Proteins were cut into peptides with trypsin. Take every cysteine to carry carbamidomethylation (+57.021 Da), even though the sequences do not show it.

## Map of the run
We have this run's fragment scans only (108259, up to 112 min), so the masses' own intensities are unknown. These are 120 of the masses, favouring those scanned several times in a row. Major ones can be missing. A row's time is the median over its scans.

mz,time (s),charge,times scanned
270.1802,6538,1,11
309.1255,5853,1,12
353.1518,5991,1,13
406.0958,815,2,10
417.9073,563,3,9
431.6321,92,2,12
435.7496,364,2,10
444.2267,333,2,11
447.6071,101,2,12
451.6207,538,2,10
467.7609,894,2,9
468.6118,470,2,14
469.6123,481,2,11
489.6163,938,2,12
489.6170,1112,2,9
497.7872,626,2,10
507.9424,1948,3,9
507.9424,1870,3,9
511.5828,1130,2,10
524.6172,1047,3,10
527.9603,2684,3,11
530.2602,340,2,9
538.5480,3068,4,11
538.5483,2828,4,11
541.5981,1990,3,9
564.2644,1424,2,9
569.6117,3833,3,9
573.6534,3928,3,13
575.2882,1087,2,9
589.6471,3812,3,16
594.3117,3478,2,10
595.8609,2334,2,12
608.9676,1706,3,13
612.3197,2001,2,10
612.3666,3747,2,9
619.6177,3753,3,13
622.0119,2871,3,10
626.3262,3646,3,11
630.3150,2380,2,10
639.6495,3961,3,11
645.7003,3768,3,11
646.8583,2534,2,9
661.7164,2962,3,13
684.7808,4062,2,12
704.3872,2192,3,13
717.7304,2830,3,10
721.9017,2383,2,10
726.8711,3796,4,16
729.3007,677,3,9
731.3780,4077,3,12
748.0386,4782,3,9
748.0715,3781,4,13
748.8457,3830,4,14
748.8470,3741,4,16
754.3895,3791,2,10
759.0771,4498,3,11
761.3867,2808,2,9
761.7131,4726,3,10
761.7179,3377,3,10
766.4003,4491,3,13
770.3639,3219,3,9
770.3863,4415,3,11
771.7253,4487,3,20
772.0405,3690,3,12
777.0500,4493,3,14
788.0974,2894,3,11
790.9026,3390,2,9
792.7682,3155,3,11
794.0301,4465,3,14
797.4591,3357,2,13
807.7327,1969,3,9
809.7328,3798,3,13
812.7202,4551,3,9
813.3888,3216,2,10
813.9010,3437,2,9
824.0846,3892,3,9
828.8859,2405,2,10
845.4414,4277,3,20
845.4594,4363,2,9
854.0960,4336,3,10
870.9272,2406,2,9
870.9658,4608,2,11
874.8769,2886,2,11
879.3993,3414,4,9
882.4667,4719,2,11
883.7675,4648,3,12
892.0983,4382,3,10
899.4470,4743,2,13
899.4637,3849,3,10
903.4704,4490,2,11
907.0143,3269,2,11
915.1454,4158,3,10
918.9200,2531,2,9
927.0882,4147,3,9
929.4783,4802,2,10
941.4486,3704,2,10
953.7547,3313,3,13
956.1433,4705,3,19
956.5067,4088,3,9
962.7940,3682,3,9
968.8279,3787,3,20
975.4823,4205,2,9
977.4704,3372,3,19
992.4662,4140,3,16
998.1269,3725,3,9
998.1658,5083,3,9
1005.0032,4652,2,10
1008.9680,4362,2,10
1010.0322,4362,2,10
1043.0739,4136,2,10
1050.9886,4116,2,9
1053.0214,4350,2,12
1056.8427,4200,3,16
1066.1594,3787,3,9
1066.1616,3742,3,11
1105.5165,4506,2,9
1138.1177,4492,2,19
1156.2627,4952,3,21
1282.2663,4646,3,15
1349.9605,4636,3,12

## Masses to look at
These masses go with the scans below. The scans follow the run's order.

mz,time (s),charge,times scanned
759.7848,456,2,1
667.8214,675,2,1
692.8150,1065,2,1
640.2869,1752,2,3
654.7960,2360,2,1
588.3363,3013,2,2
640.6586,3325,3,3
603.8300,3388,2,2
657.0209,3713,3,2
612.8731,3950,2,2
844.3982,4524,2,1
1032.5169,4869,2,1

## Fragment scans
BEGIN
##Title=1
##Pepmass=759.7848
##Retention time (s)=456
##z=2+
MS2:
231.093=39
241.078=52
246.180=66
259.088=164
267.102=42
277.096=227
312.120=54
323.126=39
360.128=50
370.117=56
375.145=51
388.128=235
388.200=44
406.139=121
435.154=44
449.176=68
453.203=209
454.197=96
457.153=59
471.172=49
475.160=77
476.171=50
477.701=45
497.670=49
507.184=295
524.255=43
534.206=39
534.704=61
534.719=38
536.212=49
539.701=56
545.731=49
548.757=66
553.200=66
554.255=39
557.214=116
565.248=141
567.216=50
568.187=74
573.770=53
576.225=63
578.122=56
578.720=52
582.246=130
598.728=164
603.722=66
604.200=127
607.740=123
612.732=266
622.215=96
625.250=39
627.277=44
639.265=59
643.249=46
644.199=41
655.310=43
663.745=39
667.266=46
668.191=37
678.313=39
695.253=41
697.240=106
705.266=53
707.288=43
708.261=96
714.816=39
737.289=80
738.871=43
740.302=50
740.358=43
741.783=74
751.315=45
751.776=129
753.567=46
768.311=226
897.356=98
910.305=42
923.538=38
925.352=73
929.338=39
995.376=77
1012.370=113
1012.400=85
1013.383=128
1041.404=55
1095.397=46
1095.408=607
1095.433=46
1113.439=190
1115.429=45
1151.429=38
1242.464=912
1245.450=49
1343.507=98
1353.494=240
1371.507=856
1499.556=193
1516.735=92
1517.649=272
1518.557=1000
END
Peak identities:
mz,ion
1518.56,prec
1242.46,b11
1371.51,b12
507.18,y4
612.73,b11-H2O++
1353.49,b12-H2O
388.13,y3-H2O
277.10,y2
768.31,b7
453.20,b4
1113.44,b10
259.09,y2-H2O
582.25,b5
604.20,y5-H2O
406.14,y3
557.21,b10++
897.36,b8
1343.51,a12
622.22,y5
1012.40,b9
475.16,internal EEDT
449.18,b8++
639.27,b6
1095.43,b10-H2O
554.26,a5
ID: SDIHEGEEDTEEE
Confidence in the match: almost certain, 99%

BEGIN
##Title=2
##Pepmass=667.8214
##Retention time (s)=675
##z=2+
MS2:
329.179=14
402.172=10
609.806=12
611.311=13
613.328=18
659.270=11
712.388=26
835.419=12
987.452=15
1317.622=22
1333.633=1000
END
Peak identities:
mz,ion
1333.63,prec
712.39,b6
613.33,b5
987.45,b8
329.18,y3-H2O
609.81,y10++
ID: DREVLVCDEAK picked at isotope +1
Confidence in the match: highly likely, 90%

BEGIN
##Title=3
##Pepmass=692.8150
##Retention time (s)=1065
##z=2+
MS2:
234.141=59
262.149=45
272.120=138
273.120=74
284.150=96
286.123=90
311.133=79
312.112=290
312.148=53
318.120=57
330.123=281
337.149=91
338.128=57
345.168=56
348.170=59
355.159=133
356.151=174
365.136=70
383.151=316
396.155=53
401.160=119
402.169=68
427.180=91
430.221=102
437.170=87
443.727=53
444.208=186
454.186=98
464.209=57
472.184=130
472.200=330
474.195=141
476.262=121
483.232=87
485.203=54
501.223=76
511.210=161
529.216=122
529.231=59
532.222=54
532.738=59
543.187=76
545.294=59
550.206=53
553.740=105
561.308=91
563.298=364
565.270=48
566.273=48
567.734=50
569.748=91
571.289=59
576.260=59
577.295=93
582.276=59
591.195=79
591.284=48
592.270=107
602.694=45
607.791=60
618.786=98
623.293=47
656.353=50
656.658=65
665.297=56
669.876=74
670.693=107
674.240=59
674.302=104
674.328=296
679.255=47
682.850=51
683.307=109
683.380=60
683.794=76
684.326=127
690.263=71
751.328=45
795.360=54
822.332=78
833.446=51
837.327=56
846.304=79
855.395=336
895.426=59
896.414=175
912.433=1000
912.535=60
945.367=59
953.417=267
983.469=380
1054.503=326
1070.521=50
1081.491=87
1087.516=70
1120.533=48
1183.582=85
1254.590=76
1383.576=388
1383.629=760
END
Peak identities:
mz,ion
912.43,y8
983.47,y9
563.30,y5
855.40,y7
472.20,b5
1054.50,y10
383.15,b4-H2O
674.33,y6-H2O
312.11,b3-H2O
330.12,b3
444.21,a5
511.21,b6-H2O
272.12,internal AEA
476.26,y4
401.16,b4
683.31,prec-H2O++
592.27,y11++
454.19,b5-H2O
618.79,y12-H2O++
483.23,y9-H2O++
501.22,a6
683.79,prec-NH3++
1254.59,y12
234.14,y2
529.23,b6
545.29,y5-H2O
345.17,y3-H2O
ID: EAEAAGYESLESK picked at isotope +1
Confidence in the match: almost certain, 99%

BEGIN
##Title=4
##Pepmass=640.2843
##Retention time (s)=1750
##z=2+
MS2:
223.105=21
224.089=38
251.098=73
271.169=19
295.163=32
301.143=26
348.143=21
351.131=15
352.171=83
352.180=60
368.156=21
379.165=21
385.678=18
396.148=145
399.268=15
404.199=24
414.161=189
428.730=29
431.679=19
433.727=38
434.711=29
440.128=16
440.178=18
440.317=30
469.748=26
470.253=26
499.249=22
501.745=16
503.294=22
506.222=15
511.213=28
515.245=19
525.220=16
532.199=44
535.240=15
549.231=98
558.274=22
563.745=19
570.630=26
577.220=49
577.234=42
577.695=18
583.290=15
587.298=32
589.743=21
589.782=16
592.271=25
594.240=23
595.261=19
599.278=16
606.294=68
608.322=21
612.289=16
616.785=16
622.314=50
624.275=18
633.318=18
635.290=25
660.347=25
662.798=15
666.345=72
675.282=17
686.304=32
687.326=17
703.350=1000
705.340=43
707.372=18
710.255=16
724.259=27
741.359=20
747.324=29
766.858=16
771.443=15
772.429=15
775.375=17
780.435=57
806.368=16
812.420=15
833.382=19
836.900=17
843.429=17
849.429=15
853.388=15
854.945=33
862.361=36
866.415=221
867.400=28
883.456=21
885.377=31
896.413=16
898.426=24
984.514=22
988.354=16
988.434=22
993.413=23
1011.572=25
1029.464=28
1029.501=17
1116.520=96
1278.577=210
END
Peak identities:
mz,ion
703.35,y6
866.42,y7
414.16,b3
396.15,b3-H2O
549.23,a4
1116.52,y9
251.10,b2
606.29,y5
352.18,y6++
577.23,b4
511.21,internal SYYP
1029.46,y8
223.11,a2
271.17,y2-NH3
515.25,y8++
ID: YSYYPGCTLR
Confidence in the match: almost certain, 99%

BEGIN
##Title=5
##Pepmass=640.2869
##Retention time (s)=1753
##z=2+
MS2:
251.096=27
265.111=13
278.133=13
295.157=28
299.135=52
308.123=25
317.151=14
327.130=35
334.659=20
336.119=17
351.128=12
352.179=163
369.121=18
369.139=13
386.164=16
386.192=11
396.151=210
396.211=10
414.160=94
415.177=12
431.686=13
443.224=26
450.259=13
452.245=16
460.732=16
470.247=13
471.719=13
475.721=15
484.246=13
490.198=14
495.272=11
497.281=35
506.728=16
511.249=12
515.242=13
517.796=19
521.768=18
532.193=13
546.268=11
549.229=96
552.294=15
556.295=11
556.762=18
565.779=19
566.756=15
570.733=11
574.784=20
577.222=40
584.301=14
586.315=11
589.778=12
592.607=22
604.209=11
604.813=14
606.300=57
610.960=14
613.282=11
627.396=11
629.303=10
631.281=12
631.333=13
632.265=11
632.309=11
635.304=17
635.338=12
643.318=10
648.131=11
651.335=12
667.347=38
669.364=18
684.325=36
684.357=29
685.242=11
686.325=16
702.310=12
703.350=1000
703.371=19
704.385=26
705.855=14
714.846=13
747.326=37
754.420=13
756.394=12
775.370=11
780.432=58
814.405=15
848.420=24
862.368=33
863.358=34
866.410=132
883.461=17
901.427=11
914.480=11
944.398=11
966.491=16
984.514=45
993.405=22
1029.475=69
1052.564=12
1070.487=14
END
Same precursor as scan 4 and at about the same time. Shared peaks include that scan's b3, b4, y5, y6, y6++, y7, y8 and y8++.
Peak identities:
mz,ion
703.35,y6
396.15,b3-H2O
352.18,y6++
866.41,y7
549.23,a4
414.16,b3
1029.48,y8
606.30,y5
299.14,internal YY-CO
577.22,b4
327.13,internal YY
251.10,b2
386.16,a3
506.73,y8-NH3++
686.33,y6-NH3
515.24,y8++
631.28,prec-H2O++
ID: YSYYPGCTLR
Confidence in the match: highly likely, 90%

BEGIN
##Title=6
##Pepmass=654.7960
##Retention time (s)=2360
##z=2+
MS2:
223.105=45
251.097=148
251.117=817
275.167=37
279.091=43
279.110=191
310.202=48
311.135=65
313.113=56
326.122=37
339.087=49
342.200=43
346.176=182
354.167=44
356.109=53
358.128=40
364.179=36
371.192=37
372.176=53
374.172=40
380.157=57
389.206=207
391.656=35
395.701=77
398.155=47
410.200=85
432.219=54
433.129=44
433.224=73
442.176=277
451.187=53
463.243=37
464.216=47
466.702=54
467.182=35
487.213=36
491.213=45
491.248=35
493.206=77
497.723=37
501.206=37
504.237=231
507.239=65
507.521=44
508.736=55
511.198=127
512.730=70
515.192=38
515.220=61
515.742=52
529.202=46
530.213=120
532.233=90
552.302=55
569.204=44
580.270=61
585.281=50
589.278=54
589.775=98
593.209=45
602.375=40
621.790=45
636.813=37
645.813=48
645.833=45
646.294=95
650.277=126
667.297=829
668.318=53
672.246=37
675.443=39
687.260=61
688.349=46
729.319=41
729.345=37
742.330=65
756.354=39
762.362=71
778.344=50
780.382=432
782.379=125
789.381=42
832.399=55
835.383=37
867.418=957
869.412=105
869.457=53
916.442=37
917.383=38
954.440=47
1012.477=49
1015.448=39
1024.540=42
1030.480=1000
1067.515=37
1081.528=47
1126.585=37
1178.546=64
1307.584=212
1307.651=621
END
Peak identities:
mz,ion
1030.48,y9
867.42,y8
667.30,y6
251.12,a2
780.38,y7
442.18,b3
504.24,y5
389.21,y4
279.11,b2
511.20,b4-H2O
650.28,y6-NH3
646.29,prec-NH3++
762.36,y7-H2O
311.14,internal FY
507.24,y9-NH3++
580.27,y10-H2O++
589.28,y10++
515.74,y9++
1012.48,y9-H2O
529.20,b4
275.17,y3
487.21,y5-NH3
ID: MFYSIYDNGAK
Confidence in the match: almost certain, 99%

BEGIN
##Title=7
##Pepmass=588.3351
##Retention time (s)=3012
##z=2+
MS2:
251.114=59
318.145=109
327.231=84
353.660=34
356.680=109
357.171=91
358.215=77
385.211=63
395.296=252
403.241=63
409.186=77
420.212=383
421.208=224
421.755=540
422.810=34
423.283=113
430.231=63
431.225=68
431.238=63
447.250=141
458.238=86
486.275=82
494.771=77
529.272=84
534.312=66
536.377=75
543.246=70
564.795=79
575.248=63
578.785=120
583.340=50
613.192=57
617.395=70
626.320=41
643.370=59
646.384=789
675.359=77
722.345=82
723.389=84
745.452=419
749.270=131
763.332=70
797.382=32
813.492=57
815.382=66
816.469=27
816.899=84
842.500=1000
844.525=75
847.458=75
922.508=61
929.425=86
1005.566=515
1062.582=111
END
Peak identities:
mz,ion
842.50,y8
646.38,y6
421.76,y8++
1005.57,y9
745.45,y7
420.21,y4
1062.58,y10
318.15,internal GYP
494.77,y9-NH3++
431.23,b4
643.37,b6
ID: LGYPVLLGTSR
Confidence in the match: almost certain, 99%

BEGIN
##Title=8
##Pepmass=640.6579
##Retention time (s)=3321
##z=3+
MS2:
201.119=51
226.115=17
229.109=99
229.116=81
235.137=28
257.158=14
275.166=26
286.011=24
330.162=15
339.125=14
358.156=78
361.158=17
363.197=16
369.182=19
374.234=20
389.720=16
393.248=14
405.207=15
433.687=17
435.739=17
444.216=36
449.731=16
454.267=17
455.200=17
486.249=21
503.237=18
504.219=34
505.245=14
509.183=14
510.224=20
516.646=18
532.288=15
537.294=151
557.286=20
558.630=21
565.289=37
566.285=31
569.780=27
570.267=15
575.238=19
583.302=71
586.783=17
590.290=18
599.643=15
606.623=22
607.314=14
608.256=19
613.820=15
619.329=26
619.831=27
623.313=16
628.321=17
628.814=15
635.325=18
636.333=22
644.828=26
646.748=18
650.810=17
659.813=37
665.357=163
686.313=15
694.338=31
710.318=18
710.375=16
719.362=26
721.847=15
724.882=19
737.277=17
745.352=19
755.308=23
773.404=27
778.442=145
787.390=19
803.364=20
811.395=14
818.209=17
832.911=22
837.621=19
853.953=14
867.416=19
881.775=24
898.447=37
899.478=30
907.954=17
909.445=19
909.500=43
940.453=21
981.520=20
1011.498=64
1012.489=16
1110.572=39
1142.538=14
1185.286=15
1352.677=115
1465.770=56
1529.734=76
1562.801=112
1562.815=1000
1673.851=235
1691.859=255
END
Peak identities:
mz,ion
1562.82,y13
1691.86,y14
1673.85,y14-H2O
665.36,y5
537.29,y4
778.44,y6
1352.68,y11
229.12,b2
358.16,b3
1529.73,b13-NH3
583.30,internal PIDKE
1011.50,b9
1465.77,y12
201.12,a2
909.50,y7
619.83,y10++ M+1
773.40,y13-NH3++
275.17,y2
619.33,y10++
486.25,internal IDKE
940.45,b8
374.23,y3
724.88,y12-NH3++
628.32,b11++
389.72,y6++
405.21,internal LQY
330.16,a3
1142.54,b10
257.16,y2-H2O
ID: DIEPIDKEAMLQYVQK
Confidence in the match: almost certain, 99%

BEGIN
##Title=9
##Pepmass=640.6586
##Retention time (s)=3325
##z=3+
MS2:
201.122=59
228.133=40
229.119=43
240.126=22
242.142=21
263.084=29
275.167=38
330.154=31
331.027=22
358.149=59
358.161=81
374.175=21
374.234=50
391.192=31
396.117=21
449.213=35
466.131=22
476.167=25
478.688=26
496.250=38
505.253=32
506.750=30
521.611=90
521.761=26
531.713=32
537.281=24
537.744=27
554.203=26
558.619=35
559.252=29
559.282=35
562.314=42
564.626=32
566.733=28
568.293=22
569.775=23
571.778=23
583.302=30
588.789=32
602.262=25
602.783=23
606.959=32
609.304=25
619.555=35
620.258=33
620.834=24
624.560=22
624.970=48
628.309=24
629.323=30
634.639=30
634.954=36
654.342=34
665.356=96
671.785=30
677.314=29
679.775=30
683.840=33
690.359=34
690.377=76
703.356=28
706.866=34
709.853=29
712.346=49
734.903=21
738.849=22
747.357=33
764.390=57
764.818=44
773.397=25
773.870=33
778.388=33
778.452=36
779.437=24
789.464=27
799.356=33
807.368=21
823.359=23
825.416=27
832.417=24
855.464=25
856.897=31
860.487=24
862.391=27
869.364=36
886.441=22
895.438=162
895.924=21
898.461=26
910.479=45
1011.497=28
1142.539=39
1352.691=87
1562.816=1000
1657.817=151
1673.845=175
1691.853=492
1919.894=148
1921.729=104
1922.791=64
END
Same precursor as scan 8 and at about the same time. Recurring here: scan 8's b11++, y2, y3, y5, y6, y11, y13 and y14.
Peak identities:
mz,ion
1562.82,y13
1691.85,y14
1673.85,y14-H2O
665.36,y5
521.61,y13+++
1352.69,y11
358.16,b3
201.12,a2
374.23,y3
229.12,b2
228.13,internal VQ
1142.54,b10
275.17,y2
778.45,y6
654.34,internal PIDKEA
683.84,b12-NH3++
773.87,b13++
564.63,y14+++
583.30,internal PIDKE
1011.50,b9
773.40,y13-NH3++
628.31,b11++
571.78,b10++
568.29,b5
ID: DIEPIDKEAMLQYVQK
Confidence in the match: almost certain, 99%

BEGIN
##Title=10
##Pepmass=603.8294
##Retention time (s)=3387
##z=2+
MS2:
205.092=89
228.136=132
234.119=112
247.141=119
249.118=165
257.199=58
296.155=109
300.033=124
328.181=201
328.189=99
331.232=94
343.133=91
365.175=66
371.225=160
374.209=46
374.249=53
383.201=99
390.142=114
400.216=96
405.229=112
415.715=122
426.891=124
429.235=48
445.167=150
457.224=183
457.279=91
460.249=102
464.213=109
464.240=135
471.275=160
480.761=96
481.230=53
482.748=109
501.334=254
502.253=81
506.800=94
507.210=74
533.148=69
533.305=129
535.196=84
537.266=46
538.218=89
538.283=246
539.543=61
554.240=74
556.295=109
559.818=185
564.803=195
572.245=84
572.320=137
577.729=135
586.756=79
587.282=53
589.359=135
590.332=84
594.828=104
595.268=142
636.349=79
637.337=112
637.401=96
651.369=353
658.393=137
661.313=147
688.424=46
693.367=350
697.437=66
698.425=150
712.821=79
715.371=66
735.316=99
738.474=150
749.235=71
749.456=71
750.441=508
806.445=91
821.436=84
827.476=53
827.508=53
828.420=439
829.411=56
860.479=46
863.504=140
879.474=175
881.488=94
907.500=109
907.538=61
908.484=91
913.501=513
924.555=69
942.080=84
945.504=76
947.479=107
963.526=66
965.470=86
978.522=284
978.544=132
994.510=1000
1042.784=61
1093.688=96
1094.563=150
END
Peak identities:
mz,ion
693.37,y7
228.14,b2
978.54,y10
907.50,y9
594.83,prec-NH3++
400.22,b4
480.76,y10-H2O++
806.45,y8
636.35,y6
827.48,b9
ID: NLATIGGSIFGR picked at isotope +1
Confidence in the match: more likely than not, 75%

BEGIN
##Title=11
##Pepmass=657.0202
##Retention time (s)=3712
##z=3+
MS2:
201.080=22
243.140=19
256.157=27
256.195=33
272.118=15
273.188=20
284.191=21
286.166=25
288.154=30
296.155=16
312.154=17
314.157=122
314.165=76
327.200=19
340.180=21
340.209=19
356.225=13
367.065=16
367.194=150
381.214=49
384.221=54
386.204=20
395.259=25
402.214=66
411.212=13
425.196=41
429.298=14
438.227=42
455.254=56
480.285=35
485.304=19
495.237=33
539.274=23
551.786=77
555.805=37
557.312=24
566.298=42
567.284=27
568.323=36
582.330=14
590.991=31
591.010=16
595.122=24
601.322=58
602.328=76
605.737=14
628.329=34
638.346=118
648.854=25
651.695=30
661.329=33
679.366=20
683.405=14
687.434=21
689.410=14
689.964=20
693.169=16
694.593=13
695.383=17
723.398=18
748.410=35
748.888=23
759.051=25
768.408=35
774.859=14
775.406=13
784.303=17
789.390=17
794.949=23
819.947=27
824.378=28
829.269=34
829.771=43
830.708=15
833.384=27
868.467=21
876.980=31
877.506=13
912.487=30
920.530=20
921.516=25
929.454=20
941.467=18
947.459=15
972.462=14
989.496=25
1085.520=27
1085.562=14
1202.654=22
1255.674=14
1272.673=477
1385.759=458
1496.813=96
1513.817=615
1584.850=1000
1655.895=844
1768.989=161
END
Peak identities:
mz,ion
1584.85,y14
1655.90,y15
1513.82,y13
1272.67,y11
1385.76,y12
1768.99,y16
367.19,b4-H2O
1496.81,y13-NH3
551.79,y9++
314.17,b3
402.21,y6++
601.32,y10++
384.22,internal LAAQ
438.23,b5-H2O
566.30,b6-H2O
748.41,y13-H2O++
768.41,b8
628.33,y11-NH3++
567.28,b6-NH3
819.95,y15-NH3++
989.50,y8
748.89,y13-NH3++
679.37,b7-H2O
327.20,internal ALAA
296.16,b3-H2O
1085.56,y9-NH3
972.46,y8-NH3
1255.67,y11-NH3
ID: EALAAQIAVIGENMNIRR
Confidence in the match: almost certain, 99%

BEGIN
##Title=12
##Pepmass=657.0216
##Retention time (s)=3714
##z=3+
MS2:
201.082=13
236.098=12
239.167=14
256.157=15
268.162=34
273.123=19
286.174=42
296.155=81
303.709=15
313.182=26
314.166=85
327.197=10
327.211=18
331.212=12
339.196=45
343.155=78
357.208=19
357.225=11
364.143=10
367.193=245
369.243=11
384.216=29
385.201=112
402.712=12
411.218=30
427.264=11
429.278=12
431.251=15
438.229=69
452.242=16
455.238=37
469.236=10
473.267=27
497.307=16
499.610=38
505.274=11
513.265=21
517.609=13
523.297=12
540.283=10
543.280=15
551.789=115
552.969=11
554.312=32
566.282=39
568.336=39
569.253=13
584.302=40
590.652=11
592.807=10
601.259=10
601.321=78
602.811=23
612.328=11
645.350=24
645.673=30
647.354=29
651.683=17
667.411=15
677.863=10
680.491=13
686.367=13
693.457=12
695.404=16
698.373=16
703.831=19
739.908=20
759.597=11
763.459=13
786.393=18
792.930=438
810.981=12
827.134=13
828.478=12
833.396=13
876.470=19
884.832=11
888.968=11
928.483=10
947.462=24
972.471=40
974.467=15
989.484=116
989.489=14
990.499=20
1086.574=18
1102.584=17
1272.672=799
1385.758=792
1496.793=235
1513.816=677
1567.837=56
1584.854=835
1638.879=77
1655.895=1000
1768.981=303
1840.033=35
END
The same precursor as scan 11 and at about the same time. Shared peaks include that scan's y9++, y10++, y11, y12, y13, y14, y15 and y16.
Peak identities:
mz,ion
1655.90,y15
1584.85,y14
1272.67,y11
1385.76,y12
1513.82,y13
792.93,y14++
1768.98,y16
367.19,b4-H2O
1496.79,y13-NH3
551.79,y9++
385.20,b4
314.17,b3
296.16,b3-H2O
601.32,y10++
1638.88,y15-NH3
438.23,b5-H2O
1567.84,y14-NH3
286.17,a3
584.30,b6
972.47,y8-NH3
566.28,b6-H2O
1840.03,y17
357.21,a4
876.47,y16-NH3++
786.39,y6-NH3
1102.58,y9
543.28,y9-NH3++
989.49,y8
201.08,b2
331.21,y2
888.97,b17-H2O++
592.81,y10-NH3++
ID: EALAAQIAVIGENMNIRR
Confidence in the match: almost certain, 99%

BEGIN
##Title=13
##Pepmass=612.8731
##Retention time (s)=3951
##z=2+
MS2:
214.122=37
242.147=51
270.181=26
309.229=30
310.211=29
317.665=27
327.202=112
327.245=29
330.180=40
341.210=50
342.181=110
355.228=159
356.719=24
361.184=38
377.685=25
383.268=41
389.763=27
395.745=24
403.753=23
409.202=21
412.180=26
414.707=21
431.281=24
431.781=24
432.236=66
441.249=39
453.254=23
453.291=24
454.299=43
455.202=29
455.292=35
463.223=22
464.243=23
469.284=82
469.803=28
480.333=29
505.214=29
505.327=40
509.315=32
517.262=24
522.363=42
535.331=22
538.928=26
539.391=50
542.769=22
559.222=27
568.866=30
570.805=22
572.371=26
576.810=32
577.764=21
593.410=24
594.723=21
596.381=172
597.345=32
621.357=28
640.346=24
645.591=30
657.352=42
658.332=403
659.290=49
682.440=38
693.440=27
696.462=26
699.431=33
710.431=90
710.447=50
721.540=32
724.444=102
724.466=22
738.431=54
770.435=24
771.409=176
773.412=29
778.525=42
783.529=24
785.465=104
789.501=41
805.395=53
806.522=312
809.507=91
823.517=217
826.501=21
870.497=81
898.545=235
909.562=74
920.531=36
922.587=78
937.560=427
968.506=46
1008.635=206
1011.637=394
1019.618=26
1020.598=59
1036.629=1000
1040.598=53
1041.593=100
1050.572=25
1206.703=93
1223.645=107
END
Peak identities: no ion series assigned
ID: unidentified

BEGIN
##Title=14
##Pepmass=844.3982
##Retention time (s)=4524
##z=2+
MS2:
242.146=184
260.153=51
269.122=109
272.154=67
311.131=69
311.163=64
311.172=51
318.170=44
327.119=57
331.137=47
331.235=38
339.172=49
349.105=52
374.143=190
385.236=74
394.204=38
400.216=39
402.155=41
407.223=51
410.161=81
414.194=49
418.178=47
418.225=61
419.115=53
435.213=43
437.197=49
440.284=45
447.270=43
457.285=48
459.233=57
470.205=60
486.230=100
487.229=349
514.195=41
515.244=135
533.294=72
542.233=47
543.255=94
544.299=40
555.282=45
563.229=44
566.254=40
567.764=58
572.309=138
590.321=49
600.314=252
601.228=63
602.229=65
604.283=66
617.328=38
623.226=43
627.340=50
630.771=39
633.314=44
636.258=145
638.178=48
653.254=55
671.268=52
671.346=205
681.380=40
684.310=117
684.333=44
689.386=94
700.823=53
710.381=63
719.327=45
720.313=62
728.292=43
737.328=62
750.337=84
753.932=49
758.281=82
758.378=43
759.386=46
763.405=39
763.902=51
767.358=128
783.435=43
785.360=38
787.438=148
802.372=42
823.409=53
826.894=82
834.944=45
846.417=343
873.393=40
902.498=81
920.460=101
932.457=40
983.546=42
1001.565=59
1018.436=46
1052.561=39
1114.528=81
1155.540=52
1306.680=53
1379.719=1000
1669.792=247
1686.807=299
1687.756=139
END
Peak identities:
mz,ion
487.23,b4
600.31,b5
671.35,b6
374.14,b3
242.15,y2-H2O
515.24,y5-H2O
767.36,y7
604.28,y6
418.23,y4
470.21,b4-NH3
459.23,a4
1155.54,b10
260.15,y2
758.38,b7
400.22,y4-H2O
ID: MQNILASYYADGTQL
Confidence in the match: almost certain, 99%

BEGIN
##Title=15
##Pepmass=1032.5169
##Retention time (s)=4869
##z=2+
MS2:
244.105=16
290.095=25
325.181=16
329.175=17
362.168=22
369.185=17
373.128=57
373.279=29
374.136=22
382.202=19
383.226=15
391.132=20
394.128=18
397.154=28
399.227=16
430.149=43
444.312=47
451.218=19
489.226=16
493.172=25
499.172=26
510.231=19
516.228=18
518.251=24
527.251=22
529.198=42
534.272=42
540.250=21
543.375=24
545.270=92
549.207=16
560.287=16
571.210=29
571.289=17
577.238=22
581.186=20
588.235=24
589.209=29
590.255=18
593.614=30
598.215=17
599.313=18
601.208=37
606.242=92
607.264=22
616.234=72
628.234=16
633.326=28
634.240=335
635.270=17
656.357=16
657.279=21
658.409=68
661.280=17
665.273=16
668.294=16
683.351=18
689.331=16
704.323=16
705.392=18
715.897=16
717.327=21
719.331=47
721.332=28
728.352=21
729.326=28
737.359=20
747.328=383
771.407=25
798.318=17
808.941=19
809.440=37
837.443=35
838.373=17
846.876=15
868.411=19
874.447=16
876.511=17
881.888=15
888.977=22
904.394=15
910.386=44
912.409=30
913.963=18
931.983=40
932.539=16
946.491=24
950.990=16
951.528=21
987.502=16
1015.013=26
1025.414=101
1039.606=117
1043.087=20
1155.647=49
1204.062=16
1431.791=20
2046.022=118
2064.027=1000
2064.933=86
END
Peak identities:
mz,ion
2064.03,prec
747.33,b7
634.24,b6
1039.61,y10
1025.41,b9
616.23,b6-H2O
658.41,y6
373.13,b4-H2O
719.33,a7
444.31,y4
910.39,b8
430.15,b5-H2O
837.44,y15++
373.28,y3
729.33,b7-H2O
290.10,b3
543.38,y5
808.94,y14++
715.90,y13++
ID: SDSTGWIYDPNGIDVALLK
Confidence in the match: almost certain, 99%

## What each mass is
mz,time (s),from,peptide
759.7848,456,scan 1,SDIHEGEEDTEEE
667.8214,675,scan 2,DREVLVCDEAK picked at isotope +1
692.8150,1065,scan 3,EAEAAGYESLESK picked at isotope +1
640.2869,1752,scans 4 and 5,YSYYPGCTLR
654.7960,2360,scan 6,MFYSIYDNGAK
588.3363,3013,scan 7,LGYPVLLGTSR
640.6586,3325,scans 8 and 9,DIEPIDKEAMLQYVQK
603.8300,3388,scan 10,NLATIGGSIFGR picked at isotope +1 (uncertain)
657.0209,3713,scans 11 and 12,EALAAQIAVIGENMNIRR
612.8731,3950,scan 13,not assigned
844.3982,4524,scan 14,MQNILASYYADGTQL
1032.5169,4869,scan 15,SDSTGWIYDPNGIDVALLK